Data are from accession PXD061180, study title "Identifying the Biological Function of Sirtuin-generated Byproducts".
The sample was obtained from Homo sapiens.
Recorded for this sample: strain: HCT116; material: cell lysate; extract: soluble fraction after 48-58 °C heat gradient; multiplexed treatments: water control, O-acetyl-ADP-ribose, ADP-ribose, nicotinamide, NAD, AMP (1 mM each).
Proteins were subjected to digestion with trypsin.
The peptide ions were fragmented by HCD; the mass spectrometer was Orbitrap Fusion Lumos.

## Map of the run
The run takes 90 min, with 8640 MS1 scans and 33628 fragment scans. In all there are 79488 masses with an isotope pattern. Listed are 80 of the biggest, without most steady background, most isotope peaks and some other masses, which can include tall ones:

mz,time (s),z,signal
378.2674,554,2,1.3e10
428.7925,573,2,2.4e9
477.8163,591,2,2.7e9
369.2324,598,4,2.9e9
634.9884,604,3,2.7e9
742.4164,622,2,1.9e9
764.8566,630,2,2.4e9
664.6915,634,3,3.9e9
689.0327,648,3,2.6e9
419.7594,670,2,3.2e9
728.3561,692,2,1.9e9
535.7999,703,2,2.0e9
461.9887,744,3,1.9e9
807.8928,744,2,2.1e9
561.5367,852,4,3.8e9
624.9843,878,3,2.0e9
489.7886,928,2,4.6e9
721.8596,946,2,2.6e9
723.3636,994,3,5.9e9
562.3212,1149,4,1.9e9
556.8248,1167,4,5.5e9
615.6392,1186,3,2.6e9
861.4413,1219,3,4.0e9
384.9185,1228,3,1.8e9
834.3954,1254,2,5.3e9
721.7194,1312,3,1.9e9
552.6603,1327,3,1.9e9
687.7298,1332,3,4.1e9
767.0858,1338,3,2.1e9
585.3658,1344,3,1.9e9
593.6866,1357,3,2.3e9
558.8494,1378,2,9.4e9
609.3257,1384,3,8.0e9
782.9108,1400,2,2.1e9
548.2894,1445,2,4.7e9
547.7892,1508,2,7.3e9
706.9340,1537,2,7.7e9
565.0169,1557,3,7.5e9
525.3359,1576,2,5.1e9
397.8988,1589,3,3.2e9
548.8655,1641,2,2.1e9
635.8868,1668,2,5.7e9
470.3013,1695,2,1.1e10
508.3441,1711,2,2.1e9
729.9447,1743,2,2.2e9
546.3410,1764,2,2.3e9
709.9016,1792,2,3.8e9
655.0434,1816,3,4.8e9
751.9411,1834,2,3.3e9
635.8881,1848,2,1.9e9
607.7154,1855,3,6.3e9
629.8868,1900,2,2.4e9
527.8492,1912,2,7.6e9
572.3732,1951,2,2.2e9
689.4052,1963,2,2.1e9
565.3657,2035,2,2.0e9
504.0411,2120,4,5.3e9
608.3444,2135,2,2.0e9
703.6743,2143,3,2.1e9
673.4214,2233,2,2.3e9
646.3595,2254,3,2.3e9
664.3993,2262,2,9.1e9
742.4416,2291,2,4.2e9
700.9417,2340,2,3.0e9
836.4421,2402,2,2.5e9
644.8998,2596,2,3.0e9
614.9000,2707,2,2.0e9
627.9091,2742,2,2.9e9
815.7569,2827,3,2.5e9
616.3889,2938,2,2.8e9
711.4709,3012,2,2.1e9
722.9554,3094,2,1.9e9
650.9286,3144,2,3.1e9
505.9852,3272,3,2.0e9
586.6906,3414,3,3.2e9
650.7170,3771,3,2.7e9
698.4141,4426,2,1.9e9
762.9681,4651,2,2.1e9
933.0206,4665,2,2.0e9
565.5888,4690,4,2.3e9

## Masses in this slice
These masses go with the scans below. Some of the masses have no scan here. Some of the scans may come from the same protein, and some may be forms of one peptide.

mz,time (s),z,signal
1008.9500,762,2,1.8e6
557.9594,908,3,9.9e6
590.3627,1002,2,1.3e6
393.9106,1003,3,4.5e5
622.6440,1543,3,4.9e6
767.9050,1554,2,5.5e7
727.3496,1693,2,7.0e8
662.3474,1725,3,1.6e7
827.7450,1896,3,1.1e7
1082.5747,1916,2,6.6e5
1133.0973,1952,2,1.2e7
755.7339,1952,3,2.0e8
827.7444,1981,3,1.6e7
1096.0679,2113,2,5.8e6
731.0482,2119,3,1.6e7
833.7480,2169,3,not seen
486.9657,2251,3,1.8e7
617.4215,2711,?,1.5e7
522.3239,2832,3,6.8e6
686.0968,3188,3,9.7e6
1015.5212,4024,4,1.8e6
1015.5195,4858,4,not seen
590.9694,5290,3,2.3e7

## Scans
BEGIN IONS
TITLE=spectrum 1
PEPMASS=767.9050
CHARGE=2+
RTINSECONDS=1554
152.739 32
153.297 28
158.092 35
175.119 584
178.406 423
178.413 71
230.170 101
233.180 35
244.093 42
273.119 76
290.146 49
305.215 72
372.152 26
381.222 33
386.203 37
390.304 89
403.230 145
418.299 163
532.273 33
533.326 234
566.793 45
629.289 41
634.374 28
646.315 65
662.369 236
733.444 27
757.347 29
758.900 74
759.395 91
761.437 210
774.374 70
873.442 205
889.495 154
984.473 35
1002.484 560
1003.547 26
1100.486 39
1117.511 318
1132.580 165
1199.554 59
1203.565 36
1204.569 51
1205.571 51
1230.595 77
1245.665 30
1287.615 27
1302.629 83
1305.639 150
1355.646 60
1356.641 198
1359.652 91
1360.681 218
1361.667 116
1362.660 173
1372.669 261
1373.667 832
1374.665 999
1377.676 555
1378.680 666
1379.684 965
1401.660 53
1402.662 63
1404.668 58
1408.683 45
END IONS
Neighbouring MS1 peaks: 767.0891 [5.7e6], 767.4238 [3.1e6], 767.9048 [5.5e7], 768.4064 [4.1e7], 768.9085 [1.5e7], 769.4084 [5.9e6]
Peak identities: y1 +R (175.119), y2 +D (290.146), y3 +I (403.230), y4 +E (532.273), y5 +N (646.315), y6 +Q (774.374), y7 +V (873.442), y8 +E (1002.484), y9 +D (1117.511), b1 +[+304.2071]-I (418.299), b2 +D (533.326), b3 +E (662.369), b4 +V (761.437), b5 +Q (889.495), b6 +N (1003.547), b7 +E (1132.580), b8 +I (1245.665), b9 +D (1360.681), y1-17 (158.092), y2-17 (273.119), y3-17 (386.203), y5-17 (629.289), y6-17 (757.347), y8-18 (984.473), y9-17 (1100.486), a1 (390.304), a3 (634.374), a4 (733.444), precursor-18(2+) (758.900), precursor-17(2+) (759.395), internal QNE (372.152), whole tag (305.215)
Candidates, best first:
1) [+304.2071]-IDEVQNEIDR (0.99)

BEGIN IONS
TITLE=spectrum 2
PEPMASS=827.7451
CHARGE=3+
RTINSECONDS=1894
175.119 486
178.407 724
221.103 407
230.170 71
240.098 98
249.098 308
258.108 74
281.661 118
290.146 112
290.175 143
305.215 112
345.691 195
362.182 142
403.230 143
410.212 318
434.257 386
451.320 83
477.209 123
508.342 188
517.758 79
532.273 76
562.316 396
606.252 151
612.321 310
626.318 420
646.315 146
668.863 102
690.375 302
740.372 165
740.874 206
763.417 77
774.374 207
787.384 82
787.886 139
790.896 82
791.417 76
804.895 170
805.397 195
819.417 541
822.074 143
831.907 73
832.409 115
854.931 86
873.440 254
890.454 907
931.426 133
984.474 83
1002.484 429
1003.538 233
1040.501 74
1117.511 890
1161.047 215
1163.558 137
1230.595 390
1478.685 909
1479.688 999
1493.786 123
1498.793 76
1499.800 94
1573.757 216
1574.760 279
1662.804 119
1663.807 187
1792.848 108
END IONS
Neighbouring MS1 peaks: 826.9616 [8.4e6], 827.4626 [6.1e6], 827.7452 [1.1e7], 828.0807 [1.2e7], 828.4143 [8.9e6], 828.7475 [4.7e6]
Against scan 1, this peptide measures about 946.42 Da heavier. Shared peaks include scan 1's y2, y3, y4, y5, y6, y7, y8 and y9.
Peak identities: y1 +R (175.119), y2 +D (290.146), y3 +I (403.230), y4 +E (532.273), y5 +N (646.315), y6 +Q (774.374), y7 +V (873.440), y8 +E (1002.484), y9 +D (1117.511), y10 +I (1230.595), y12 +E[-18.0106]H (1478.685), y14 +AI (1662.804), y14(2+) (831.907), b1 +[+304.2071]-E (434.257), b2 +Q (562.316), b3 +Q (690.375), b4 +E (819.417), b5 +A (890.454), b6 +I (1003.538), b8(2+) +E[-18.0106]H (626.318), b10(2+) +ID (740.372), b11(2+) +E (804.895), y8-18 (984.474), y13-18 (1573.757), y13-18(2+) (787.384), a4 (791.417), precursor-17(3+) (822.074), internal E[-18.0106]H-28 (221.103), internal QE-18 (240.098), internal E[-18.0106]H (249.098), internal QE (258.108), internal IE[-18.0106]H (362.182), internal E[-18.0106]HID (477.209), whole tag (305.215), b10(2+) M+1 (740.874), y13-18(2+) M+1 (787.886), b11(2+) M+1 (805.397), y14(2+) M+1 (832.409), y12 M+1 (1479.688), y13-18 M+1 (1574.760), y14 M+1 (1663.807)
Candidates, best first:
1) [+304.2071]-EQQEAIE[-18.0106]HIDEVQNEIDR (0.90)

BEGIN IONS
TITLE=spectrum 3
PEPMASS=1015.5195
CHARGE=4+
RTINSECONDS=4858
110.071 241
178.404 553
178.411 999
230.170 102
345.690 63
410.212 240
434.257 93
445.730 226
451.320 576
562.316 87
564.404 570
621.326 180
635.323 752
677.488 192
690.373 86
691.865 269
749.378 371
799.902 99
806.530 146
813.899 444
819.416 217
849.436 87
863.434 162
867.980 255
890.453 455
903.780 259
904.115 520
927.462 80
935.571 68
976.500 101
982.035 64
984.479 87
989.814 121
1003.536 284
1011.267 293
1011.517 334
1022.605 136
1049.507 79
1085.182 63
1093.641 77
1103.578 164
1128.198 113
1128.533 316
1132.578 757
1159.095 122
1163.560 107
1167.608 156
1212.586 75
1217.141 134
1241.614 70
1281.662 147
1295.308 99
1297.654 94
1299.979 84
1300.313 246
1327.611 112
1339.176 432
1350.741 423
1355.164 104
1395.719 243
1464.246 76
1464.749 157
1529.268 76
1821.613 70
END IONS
Compared with scan 2, this peptide measures about 1577.84 Da heavier. Recurring here: scan 2's b1, b2, b3, b4, b5 and b6.
Peak identities: y1 +K[+304.2071] (451.320), y2 +L (564.404), y3 +I (677.488), y4 +E (806.530), y5 +E (935.571), y6 +S (1022.605), y7 +A (1093.641), y9 +EQ (1350.741), y12(2+) +RLN[+0.9840] (867.980), y14(2+) +ID (982.035), y16(2+) +NE (1103.578), y17(2+) +Q (1167.608), y18(2+) +V (1217.141), y19(2+) +E (1281.662), y20(2+) +D (1339.176), y21(2+) +I (1395.719), y22(2+) +H (1464.246), y22(3+) (976.500), b1 +[+304.2071]-E (434.257), b2 +Q (562.316), b3 +Q (690.373), b4 +E (819.416), b5 +A (890.453), b6 +I (1003.536), b7 +E (1132.578), b8(2+) +H (635.323), b9(2+) +I (691.865), b10(2+) +D (749.378), b11(2+) +E (813.899), b12(2+) +V (863.434), b13(2+) +Q (927.462), b14(2+) +N (984.479), b19(2+) (1297.654), b20(2+) +N[+0.9840] (1355.164), b20(3+) (903.780), b25(3+) (1085.182), b26(3+) +E (1128.198), y17-17(2+) (1159.095), precursor-17(4+) (1011.267), immonium H (110.071), b20(3+) M+1 (904.115), precursor-17(4+) M+1 (1011.517), b26(3+) M+1 (1128.533), y22(2+) M+1 (1464.749)
Candidates, best first:
1) [+304.2071]-EQQEAIEHIDEVQNEIDRLN[+0.9840]EQASEEILK[+304.2071] (0.95)

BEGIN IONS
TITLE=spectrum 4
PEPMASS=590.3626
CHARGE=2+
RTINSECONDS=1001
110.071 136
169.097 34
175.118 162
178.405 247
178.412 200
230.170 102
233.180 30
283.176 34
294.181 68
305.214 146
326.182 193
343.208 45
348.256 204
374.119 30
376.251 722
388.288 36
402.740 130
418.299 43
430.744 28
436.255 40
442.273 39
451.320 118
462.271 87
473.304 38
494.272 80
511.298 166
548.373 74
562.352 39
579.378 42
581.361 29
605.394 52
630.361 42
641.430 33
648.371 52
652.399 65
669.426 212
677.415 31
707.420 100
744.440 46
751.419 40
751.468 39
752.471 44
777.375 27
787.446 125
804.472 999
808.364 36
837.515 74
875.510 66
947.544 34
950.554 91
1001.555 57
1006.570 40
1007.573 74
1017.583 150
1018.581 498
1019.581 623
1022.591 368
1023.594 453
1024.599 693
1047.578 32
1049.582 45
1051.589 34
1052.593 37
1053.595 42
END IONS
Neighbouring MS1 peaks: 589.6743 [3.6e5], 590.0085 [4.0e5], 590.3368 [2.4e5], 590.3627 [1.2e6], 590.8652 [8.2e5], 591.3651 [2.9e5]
Peak identities: y1 +R (175.118), y3 +PA (343.208), y5 +PA (511.298), y7 +PV (707.420), y8 +P (804.472), y8(2+) (402.740), b1 +[+304.2071]-A (376.251), b2 +P (473.304), b4 +PV (669.426), b6 +PA (837.515), y3-17 (326.182), y5-17 (494.272), y8-17 (787.446), a1 (348.256), a4 (641.430), precursor-18(2+) (581.361), internal PPV (294.181), internal PPVPA (462.271), whole tag (305.214)
Candidates, best first:
1) [+304.2071]-APPVPAPAR (0.95)

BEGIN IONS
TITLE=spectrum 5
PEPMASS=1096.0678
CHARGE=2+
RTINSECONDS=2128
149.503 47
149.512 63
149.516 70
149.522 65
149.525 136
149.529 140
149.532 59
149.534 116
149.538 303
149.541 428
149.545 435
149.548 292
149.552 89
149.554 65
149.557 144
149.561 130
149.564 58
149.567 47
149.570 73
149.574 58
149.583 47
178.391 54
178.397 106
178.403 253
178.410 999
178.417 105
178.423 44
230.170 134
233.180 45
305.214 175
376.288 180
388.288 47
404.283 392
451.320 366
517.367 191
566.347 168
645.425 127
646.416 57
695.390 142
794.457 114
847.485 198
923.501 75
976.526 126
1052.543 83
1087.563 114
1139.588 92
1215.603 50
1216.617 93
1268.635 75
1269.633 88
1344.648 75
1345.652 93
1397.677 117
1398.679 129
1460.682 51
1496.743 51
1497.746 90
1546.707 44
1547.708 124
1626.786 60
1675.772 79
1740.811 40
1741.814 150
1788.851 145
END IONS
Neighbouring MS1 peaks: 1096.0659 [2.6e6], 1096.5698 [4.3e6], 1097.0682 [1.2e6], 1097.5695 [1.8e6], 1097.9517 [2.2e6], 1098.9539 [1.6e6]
Peak identities: y1 +K[+304.2071] (451.320), y2 +D (566.347), y3 +E (695.390), y4 +V (794.457), y5 +E (923.501), y6 +E (1052.543), y7 +Y (1215.603), y8 +E (1344.648), y10 +SD (1546.707), b1 +[+304.2071]-V (404.283), b2 +L (517.367), b3 +Q (645.425), b5 +SD (847.485), b6 +E (976.526), b7 +Y (1139.588), b8 +E (1268.635), b9 +E (1397.677), b10 +V (1496.743), b12 +ED (1740.811), a1 (376.288), whole tag (305.214), b8 M+1 (1269.633), y8 M+1 (1345.652), b9 M+1 (1398.679), b10 M+1 (1497.746)
Candidates, best first:
1) [+304.2071]-VLQSDEYEEVEDK[+304.2071] (0.99)

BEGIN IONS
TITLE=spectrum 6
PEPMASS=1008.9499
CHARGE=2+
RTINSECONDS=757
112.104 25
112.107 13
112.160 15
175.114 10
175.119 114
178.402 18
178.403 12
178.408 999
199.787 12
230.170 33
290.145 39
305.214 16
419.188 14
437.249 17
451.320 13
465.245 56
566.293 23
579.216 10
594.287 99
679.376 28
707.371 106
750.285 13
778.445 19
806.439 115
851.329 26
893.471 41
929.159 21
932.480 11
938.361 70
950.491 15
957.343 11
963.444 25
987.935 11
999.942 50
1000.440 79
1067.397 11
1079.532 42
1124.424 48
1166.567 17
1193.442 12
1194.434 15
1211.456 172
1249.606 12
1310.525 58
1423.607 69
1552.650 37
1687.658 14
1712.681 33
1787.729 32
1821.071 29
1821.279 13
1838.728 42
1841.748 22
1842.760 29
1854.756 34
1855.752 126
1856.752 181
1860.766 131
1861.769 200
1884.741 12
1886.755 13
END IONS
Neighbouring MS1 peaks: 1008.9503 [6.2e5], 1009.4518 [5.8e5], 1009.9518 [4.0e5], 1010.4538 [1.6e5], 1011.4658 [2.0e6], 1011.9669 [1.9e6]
Peak identities: y1 +R (175.119), y2 +D (290.145), y3 +E (419.188), y4 +C[+57.0215] (579.216), y6 +GN (750.285), y7 +T (851.329), y8 +S (938.361), y9 +E (1067.397), y10 +G (1124.424), y11 +S (1211.456), y12 +V (1310.525), y13 +L (1423.607), y14 +E (1552.650), b1 +[+304.2071]-C[+57.0215] (465.245), b2 +E (594.287), b3 +L (707.371), b4 +V (806.439), b5 +S (893.471), b6 +G (950.491), b7 +E (1079.532), b8 +S (1166.567), b14 (1842.760), y11-18 (1193.442), y11-17 (1194.434), b6-18 (932.480), b9-18 (1249.606), a1 (437.249), a2 (566.293), a3 (679.376), a4 (778.445), precursor-18(2+) (999.942), precursor-17(2+) (1000.440), whole tag (305.214)
Candidates, best first:
1) [+304.2071]-C[+57.0215]ELVSGESTGNC[+57.0215]EDR (0.99)

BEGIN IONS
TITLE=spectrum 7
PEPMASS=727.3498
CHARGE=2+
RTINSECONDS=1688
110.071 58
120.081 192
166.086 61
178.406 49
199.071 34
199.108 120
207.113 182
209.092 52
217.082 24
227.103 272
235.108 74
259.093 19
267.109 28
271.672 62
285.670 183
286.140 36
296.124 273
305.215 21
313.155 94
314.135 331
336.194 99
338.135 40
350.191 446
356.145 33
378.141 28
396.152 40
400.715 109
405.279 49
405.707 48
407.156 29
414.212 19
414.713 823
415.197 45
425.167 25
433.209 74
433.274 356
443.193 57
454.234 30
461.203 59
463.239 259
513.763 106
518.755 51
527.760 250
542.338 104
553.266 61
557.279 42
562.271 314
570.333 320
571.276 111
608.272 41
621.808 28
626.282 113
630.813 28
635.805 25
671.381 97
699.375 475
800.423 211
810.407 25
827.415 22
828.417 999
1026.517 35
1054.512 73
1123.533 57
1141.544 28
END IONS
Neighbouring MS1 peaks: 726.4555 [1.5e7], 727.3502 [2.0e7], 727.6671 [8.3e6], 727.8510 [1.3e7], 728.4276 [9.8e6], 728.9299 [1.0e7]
Peak identities: y1 +F (166.086), y2 +F (313.155), y5 +PES (626.282), b1 +[+304.2071]-Q (433.274), b2 +H (570.333), b3 +E (699.375), b4 +E (828.417), b4(2+) (414.713), b5(2+) +P (463.239), b6 +E (1054.512), b6(2+) (527.760), b7 +S (1141.544), b7(2+) (571.276), y5-18 (608.272), b4-18 (810.407), b4-18(2+) (405.707), b5-18(2+) (454.234), b6-18(2+) (518.755), b7-18 (1123.533), b7-18(2+) (562.271), b8-18(2+) (635.805), a1 (405.279), a2 (542.338), a3 (671.381), a4 (800.423), a6 (1026.517), internal ES-18 (199.071), internal EP-28 (199.108), internal SF-28 (207.113), internal EP-18 (209.092), internal ES (217.082), internal EP (227.103), internal SF (235.108), internal EE (259.093), internal HE (267.109), internal PES-18 (296.124), internal PES (314.135), internal EEP-18 (338.135), internal EEP (356.145), internal HEE-18 (378.141), internal HEE (396.152), internal PESF (461.203), immonium H (110.071), immonium F (120.081), whole tag (305.215)
Candidates, best first:
1) [+304.2071]-QHEEPESFF (0.99)

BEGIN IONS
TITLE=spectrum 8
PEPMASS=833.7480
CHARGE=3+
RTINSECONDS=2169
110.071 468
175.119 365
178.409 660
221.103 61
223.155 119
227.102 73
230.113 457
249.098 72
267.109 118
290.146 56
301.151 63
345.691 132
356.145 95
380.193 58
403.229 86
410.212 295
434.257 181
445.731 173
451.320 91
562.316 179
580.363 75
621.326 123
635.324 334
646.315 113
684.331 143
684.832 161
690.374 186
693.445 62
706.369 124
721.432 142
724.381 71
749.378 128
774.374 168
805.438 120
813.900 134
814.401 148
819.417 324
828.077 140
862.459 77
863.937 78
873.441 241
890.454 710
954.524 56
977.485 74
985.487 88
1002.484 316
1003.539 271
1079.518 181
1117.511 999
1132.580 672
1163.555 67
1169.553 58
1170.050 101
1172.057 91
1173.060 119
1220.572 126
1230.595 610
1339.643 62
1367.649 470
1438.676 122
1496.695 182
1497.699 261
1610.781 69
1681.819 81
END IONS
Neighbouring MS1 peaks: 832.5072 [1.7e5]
Compared with scan 2, the neutral mass is about 18.01 Da heavier. Shared peaks include that scan's y2, y3, y5, y6, y7, y8, y9 and y10. Moved by the same mass, divided by the ion's charge: that scan's b8(2+) to 635.324, b10(2+) to 749.378, b11(2+) to 813.900, y12 to 1496.695.
Peak identities: y1 +R (175.119), y2 +D (290.146), y3 +I (403.229), y5 +NE (646.315), y6 +Q (774.374), y7 +V (873.441), y8 +E (1002.484), y9 +D (1117.511), y10 +I (1230.595), y11 +H (1367.649), y11(2+) (684.331), y12 +E (1496.695), b1 +[+304.2071]-E (434.257), b2 +Q (562.316), b3 +Q (690.374), b4 +E (819.417), b5 +A (890.454), b6 +I (1003.539), b7 +E (1132.580), b8(2+) +H (635.324), b10(2+) +ID (749.378), b11(2+) +E (813.900), a5 (862.459), precursor-17(3+) (828.077), internal EH-18 (249.098), internal EH (267.109), internal IEH (380.193), immonium H (110.071), y11(2+) M+1 (684.832), b11(2+) M+1 (814.401), y12 M+1 (1497.699)
Candidates, best first:
1) [+304.2071]-EQQEAIEHIDEVQNEIDR (0.99)

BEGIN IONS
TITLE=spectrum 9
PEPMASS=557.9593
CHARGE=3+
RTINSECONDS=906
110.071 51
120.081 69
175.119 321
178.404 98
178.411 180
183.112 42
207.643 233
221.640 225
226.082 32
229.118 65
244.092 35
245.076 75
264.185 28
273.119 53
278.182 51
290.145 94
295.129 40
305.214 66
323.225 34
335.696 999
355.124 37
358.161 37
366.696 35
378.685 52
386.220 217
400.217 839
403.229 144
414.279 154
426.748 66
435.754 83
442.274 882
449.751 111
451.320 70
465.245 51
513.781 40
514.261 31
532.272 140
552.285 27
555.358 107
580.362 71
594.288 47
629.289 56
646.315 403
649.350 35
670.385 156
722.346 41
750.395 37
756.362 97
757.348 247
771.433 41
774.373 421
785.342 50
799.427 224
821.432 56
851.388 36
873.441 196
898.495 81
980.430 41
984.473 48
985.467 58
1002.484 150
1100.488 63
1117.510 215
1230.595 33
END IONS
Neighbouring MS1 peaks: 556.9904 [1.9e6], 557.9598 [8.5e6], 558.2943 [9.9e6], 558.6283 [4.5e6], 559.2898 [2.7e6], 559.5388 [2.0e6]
Against scan 1, the neutral mass is about 137.06 Da heavier. Recurring here: scan 1's y2, y3, y4, y5, y6, y7, y8 and y9. Shifted by that mass: that scan's b1 to 555.358 (b2 here), b2 to 670.385 (b3 here), b3 to 799.427 (b4 here), b4 to 898.495 (b5 here).
Peak identities: y1 +R (175.119), y2 +D (290.145), y3 +I (403.229), y4 +E (532.272), y5 +N (646.315), y6 +Q (774.373), y7 +V (873.441), y8 +E (1002.484), y9 +D (1117.510), y10 +I (1230.595), b1 +[+304.2071]-H (442.274), b1(2+) (221.640), b2 +I (555.358), b2(2+) (278.182), b3 +D (670.385), b3(2+) (335.696), b4 +E (799.427), b4(2+) (400.217), b5 +V (898.495), b5(2+) (449.751), b6(2+) +Q (513.781), y2-17 (273.119), y4-18 (514.261), y5-17 (629.289), y6-18 (756.362), y6-17 (757.348), y6-18(2+) (378.685), y8-18 (984.473), y8-17 (985.467), y9-17 (1100.488), a1 (414.279), a4 (771.433), precursor-17(3+) (552.285), internal NE-18 (226.082), internal ID (229.118), internal NE (244.092), internal DE (245.076), internal IDE (358.161), immonium H (110.071), whole tag (305.214)
Candidates, best first:
1) [+304.2071]-HIDEVQNEIDR (0.99)

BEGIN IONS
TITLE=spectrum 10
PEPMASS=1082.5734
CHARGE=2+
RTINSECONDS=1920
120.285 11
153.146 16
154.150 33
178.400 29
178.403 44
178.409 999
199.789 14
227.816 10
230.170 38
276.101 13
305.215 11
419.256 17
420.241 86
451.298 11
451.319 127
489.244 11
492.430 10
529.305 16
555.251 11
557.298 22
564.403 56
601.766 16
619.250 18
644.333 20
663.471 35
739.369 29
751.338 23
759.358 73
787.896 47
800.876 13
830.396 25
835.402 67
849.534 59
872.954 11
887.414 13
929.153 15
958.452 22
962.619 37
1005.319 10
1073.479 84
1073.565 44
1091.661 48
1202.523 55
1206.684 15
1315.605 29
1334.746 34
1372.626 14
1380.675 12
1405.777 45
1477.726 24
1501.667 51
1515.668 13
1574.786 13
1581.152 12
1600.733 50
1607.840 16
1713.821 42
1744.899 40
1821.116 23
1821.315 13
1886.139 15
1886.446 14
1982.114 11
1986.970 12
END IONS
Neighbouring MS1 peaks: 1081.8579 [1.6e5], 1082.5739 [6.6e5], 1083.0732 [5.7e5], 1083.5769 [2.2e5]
Peak identities: y1 +K[+304.2071] (451.319), y2 +I (564.403), y3 +V (663.471), y5 +GE (849.534), y6 +L (962.619), y7 +E (1091.661), y8 +D (1206.684), y10 +GA (1334.746), y11 +A (1405.777), y13 +SD (1607.840), y14 +H (1744.899), y14(2+) (872.954), b1 +[+304.2071]-D (420.241), b2 +H (557.298), b3 +S (644.333), b4 +D (759.358), b5 +A (830.396), b6 +G (887.414), b7 +A (958.452), b8 +D (1073.479), b9 +E (1202.523), b9(2+) (601.766), b10 +L (1315.605), b11 +G (1372.626), b12 +E (1501.667), b12(2+) (751.338), b13 +V (1600.733), b13(2+) (800.876), b14 +I (1713.821), a2 (529.305), precursor-18(2+) (1073.565), whole tag (305.215)
Candidates, best first:
1) [+304.2071]-DHSDAGADELGEVIK[+304.2071] (0.99)

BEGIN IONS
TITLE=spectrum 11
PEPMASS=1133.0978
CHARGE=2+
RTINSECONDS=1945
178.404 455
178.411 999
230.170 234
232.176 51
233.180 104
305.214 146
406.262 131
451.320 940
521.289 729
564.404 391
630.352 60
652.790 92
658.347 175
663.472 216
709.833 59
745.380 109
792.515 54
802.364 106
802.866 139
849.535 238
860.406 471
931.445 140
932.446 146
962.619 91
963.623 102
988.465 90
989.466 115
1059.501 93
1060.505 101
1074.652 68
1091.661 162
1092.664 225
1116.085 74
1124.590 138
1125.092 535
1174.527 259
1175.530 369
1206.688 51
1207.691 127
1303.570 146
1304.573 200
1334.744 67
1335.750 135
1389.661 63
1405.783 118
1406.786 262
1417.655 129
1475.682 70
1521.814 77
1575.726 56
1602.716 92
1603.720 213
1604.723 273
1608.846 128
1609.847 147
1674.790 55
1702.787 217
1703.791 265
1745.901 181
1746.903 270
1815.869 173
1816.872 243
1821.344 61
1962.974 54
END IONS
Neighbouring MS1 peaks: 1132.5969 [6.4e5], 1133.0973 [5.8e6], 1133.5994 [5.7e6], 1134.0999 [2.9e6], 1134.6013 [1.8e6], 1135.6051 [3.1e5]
Compared with scan 10, this peptide measures about 101.05 Da heavier. Recurring here: scan 10's y2, y3, y5, y6, y7, y8, y10 and y11. Shifted by that mass: that scan's b1 to 521.289 (b2 here), b2 to 658.347 (b3 here), b3 to 745.380 (b4 here), b4 to 860.406 (b5 here), b5 to 931.445 (b6 here).
Peak identities: y1 +K[+304.2071] (451.320), y2 +I (564.404), y3 +V (663.472), y4 +E (792.515), y5 +G (849.535), y6 +L (962.619), y7 +E (1091.661), y8 +D (1206.688), y10 +GA (1334.744), y11 +A (1405.783), b1 +[+304.2071]-T (406.262), b2 +D (521.289), b3 +H (658.347), b4 +S (745.380), b5 +D (860.406), b6 +A (931.445), b7 +G (988.465), b8 +A (1059.501), b9 +D (1174.527), b10 +E (1303.570), b13 +LGE (1602.716), a3 (630.352), precursor-17(2+) (1124.590), whole tag (305.214), b6 M+1 (932.446), y6 M+1 (963.623), b8 M+1 (1060.505), b9 M+1 (1175.530), b10 M+1 (1304.573)
Candidates, best first:
1) [+304.2071]-TDHSDAGADELGEVIK[+304.2071] (0.99)

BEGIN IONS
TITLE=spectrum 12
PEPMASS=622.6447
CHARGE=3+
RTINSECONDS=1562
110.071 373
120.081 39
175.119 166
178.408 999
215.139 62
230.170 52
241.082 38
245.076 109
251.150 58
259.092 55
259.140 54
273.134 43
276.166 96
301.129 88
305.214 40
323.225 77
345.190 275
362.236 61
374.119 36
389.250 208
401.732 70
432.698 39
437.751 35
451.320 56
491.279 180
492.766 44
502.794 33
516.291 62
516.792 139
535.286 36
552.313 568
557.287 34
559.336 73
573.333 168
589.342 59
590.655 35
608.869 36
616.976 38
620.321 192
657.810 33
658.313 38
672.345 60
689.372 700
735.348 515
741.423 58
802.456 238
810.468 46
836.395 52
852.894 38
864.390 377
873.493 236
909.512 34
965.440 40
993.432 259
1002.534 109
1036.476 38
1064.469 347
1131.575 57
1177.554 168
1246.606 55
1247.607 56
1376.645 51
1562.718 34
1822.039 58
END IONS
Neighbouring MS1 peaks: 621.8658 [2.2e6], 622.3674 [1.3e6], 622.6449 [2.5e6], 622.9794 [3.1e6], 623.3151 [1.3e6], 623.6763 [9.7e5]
Peak identities: y1 +R (175.119), y2 +T (276.166), y3 +L (389.250), y4 +Y (552.313), y5 +H (689.372), y5(2+) (345.190), y6 +L (802.456), y6(2+) (401.732), y7 +A (873.493), y8 +E (1002.534), y9 +E (1131.575), y10 +D (1246.606), b1 +[+304.2071]-G (362.236), b2 +E (491.279), b3 +E (620.321), b4 +D (735.348), b5 +E (864.390), b6 +E (993.432), b7 +A (1064.469), b8 +L (1177.554), b9(2+) +H (657.810), y2-17 (259.140), y4-17 (535.286), y5-17 (672.345), y8-18(2+) (492.766), y9-18(2+) (557.287), a5 (836.395), a6 (965.440), a7 (1036.476), internal LT (215.139), internal EE-18 (241.082), internal ED (245.076), internal LH (251.150), internal EE (259.092), internal HY-28 (273.134), internal HY (301.129), internal EED (374.119), immonium H (110.071), whole tag (305.214), b9(2+) M+1 (658.313), y10 M+1 (1247.607)
Candidates, best first:
1) [+304.2071]-GEEDEEALHYLTR (0.99)

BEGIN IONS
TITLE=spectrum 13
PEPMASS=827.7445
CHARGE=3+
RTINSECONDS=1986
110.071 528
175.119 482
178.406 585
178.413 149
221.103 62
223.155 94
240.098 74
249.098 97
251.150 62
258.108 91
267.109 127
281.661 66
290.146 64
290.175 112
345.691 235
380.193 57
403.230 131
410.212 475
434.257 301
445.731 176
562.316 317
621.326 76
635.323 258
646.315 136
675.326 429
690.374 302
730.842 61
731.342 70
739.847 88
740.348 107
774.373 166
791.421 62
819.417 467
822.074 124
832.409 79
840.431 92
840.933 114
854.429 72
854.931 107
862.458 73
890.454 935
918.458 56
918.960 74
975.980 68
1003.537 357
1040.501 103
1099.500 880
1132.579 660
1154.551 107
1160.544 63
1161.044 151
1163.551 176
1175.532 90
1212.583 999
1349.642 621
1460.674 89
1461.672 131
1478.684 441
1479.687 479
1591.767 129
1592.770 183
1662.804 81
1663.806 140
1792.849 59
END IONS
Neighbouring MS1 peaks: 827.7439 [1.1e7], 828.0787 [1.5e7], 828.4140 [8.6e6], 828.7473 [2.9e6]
The same precursor as scan 2, but 2 min later. A modification may sit on another residue here, which would move the fragments between the two sites. Recurring here: scan 2's b6, y1, y2, y3, y5, y6, y12 and y14.
Peak identities: y1 +R (175.119), y2 +D (290.146), y3 +I (403.230), y5 +NE (646.315), y6 +Q (774.373), y9 +D[-18.0106]EV (1099.500), y10 +I (1212.583), y11 +H (1349.642), y11(2+) (675.326), y12 +E (1478.684), y12(2+) (739.847), y13 +I (1591.767), y14 +A (1662.804), b1 +[+304.2071]-E (434.257), b2 +Q (562.316), b3 +Q (690.374), b4 +E (819.417), b5 +A (890.454), b6 +I (1003.537), b7 +E (1132.579), b8(2+) +H (635.323), b12(2+) (854.429), b13(2+) +Q (918.458), y12-18 (1460.674), y12-17 (1461.672), y12-18(2+) (730.842), a4 (791.421), a5 (862.458), precursor-17(3+) (822.074), internal HI-28 (223.155), internal QE-18 (240.098), internal EH-18 (249.098), internal HI (251.150), internal QE (258.108), internal EH (267.109), internal IEH (380.193), immonium H (110.071), y12-18(2+) M+1 (731.342), y12(2+) M+1 (740.348), b12(2+) M+1 (854.931), b13(2+) M+1 (918.960), y12 M+1 (1479.687), y13 M+1 (1592.770), y14 M+1 (1663.806)
Candidates, best first:
1) [+304.2071]-EQQEAIEHID[-18.0106]EVQNEIDR (0.60)
2) [+304.2071]-EQQEAIEHIDE[-18.0106]VQNEIDR (0.30)
The peaks do not settle the modification site.

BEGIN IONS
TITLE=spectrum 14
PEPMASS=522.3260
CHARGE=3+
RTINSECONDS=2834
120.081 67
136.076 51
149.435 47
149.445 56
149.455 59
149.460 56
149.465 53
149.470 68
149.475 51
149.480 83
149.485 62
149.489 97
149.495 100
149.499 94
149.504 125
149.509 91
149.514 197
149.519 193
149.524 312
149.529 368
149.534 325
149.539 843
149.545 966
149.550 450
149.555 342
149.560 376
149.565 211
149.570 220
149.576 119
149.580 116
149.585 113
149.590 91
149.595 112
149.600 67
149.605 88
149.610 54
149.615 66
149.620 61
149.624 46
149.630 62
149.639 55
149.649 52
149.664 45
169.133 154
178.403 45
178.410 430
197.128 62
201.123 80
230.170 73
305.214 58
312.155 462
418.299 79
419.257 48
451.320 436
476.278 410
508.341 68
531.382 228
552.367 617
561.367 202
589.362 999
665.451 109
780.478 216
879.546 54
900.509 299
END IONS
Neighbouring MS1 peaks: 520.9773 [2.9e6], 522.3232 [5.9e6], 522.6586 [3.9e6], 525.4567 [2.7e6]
Peak identities: y1 +K[+304.2071] (451.320), y2 +T (552.367), y3 +I (665.451), y4 +D (780.478), y5 +V (879.546), b1 +[+304.2071]-N (419.257), b2 +G (476.278), b3 +L (589.362), b6 +PVD (900.509), a3 (561.367), internal PVD (312.155), whole tag (305.214)
Candidates, best first:
1) [+304.2071]-NGLPVDITK[+304.2071] (0.99)

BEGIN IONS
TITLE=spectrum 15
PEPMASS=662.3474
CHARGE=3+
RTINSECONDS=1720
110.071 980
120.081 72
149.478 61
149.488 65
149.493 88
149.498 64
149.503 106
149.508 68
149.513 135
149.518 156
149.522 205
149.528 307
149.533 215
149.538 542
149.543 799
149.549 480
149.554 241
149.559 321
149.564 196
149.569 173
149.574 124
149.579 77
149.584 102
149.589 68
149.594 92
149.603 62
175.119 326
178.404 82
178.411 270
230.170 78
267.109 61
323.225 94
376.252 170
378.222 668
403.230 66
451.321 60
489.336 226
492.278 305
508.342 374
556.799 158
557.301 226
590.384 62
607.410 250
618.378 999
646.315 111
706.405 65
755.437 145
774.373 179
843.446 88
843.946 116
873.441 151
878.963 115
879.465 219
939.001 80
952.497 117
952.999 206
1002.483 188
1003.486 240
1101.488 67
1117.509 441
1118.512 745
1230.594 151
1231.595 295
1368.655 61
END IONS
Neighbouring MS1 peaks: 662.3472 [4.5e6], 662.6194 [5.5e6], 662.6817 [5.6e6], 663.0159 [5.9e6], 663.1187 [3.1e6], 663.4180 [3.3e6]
Relative to scan 9, the neutral mass is about 313.16 Da heavier. Recurring here: that scan's y1, y3, y5, y6, y7, y8, y9 and y10. Moved by the same mass, divided by the ion's charge: scan 9's b1 to 755.437 (b4 here), b1(2+) to 378.222 (b4(2+) here), b3(2+) to 492.278 (b6(2+) here), b4(2+) to 556.799 (b7(2+) here).
Peak identities: y1 +R (175.119), y3 +ID (403.230), y5 +NE (646.315), y6 +Q (774.373), y7 +V (873.441), y8 +E (1002.483), y9 +D (1117.509), y10 +I (1230.594), b1 +[+304.2071]-A (376.252), b2 +I (489.336), b3 +E (618.378), b4 +H (755.437), b4(2+) (378.222), b6(2+) +ID (492.278), b7(2+) +E (556.799), a3 (590.384), immonium H (110.071)
Candidates, best first:
1) [+304.2071]-AIEHIDEVQNEIDR (0.99)

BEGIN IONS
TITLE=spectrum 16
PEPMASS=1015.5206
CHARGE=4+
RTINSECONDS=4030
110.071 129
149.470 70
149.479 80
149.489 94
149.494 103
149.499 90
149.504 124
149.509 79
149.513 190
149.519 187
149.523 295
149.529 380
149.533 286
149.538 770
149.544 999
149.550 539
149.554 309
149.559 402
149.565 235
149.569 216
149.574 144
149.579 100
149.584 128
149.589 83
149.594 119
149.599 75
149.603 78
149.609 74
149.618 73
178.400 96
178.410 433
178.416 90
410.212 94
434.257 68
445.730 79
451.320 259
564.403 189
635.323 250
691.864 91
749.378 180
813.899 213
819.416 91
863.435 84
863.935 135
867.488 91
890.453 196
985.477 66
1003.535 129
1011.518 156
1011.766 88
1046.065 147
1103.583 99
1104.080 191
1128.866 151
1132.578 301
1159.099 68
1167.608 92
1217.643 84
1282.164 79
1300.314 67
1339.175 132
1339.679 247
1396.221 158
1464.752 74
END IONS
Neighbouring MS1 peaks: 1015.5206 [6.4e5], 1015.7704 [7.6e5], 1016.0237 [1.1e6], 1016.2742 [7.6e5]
The same precursor as scan 3, but 14 min earlier. A modification may sit on another residue here, which would move the fragments between the two sites. Shared peaks include that scan's b10(2+), b11(2+), b12(2+), y1, y2, y16(2+), y17(2+) and y20(2+).
Peak identities: y1 +K[+304.2071] (451.320), y2 +L (564.403), y12(2+) (867.488), y15(2+) +EID (1046.065), y16(2+) +N[+0.9840] (1103.583), y17(2+) +Q (1167.608), y20(2+) +DEV (1339.175), b1 +[+304.2071]-E (434.257), b4 +QQE (819.416), b5 +A (890.453), b6 +I (1003.535), b7 +E (1132.578), b8(2+) +H (635.323), b9(2+) +I (691.864), b10(2+) +D (749.378), b11(2+) +E (813.899), b12(2+) +V (863.435), y17-17(2+) (1159.099), immonium H (110.071), b12(2+) M+1 (863.935), y16(2+) M+1 (1104.080), y20(2+) M+1 (1339.679)
Candidates, best first:
1) [+304.2071]-EQQEAIEHIDEVQN[+0.9840]EIDRLNEQASEEILK[+304.2071] (0.90)

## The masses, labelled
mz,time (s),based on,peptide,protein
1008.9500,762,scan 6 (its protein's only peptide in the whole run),[+304.2071]-C[+57.0215]ELVSGESTGNC[+57.0215]EDR,BPTF (rests on one peptide)
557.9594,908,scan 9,[+304.2071]-HIDEVQNEIDR,SET (or a close relative)
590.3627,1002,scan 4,[+304.2071]-APPVPAPAR,CC2D1A
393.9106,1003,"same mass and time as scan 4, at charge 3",[+304.2071]-APPVPAPAR,CC2D1A
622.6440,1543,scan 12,[+304.2071]-GEEDEEALHYLTR,SET
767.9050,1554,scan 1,[+304.2071]-IDEVQNEIDR,SET (or a close relative)
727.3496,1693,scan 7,[+304.2071]-QHEEPESFF,SET (or a close relative)
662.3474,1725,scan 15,[+304.2071]-AIEHIDEVQNEIDR,SET (or a close relative)
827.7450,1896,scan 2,[+304.2071]-EQQEAIE[-18.0106]HIDEVQNEIDR,SET (or a close relative)
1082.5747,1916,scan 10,[+304.2071]-DHSDAGADELGEVIK[+304.2071],SET
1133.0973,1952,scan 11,[+304.2071]-TDHSDAGADELGEVIK[+304.2071],SET
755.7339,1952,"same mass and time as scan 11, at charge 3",[+304.2071]-TDHSDAGADELGEVIK[+304.2071],SET
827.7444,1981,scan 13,[+304.2071]-EQQEAIEHID[-18.0106]EVQNEIDR (site uncertain),SET (or a close relative)
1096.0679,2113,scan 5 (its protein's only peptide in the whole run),[+304.2071]-VLQSDEYEEVEDK[+304.2071],IPO8 (rests on one peptide)
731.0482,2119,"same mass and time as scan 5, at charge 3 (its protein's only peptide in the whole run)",[+304.2071]-VLQSDEYEEVEDK[+304.2071],IPO8 (rests on one peptide)
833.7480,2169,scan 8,[+304.2071]-EQQEAIEHIDEVQNEIDR,SET (or a close relative)
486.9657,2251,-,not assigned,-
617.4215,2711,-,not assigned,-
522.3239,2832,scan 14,[+304.2071]-NGLPVDITK[+304.2071],CC2D1A
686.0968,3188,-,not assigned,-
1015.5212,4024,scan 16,[+304.2071]-EQQEAIEHIDEVQN[+0.9840]EIDRLNEQASEEILK[+304.2071],SET
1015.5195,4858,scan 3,[+304.2071]-EQQEAIEHIDEVQNEIDRLN[+0.9840]EQASEEILK[+304.2071],SET
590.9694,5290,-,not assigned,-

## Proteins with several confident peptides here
- Scans 1, 2, 3, 7, 8, 9, 10, 11, 12, 13, 15 and 16: 9 peptides of Protein SET (SET, Q01105). These scans cover residues 40-68, 110-122, 195-203 and 207-222 of its 290 residues. 5 of the peptides could also come from a close relative.
- Scans 4 and 14: 2 peptides of Coiled-coil and C2 domain-containing protein 1A (CC2D1A, Q6P1N0). These scans cover residues 539-547 and 827-835 of its 951 residues.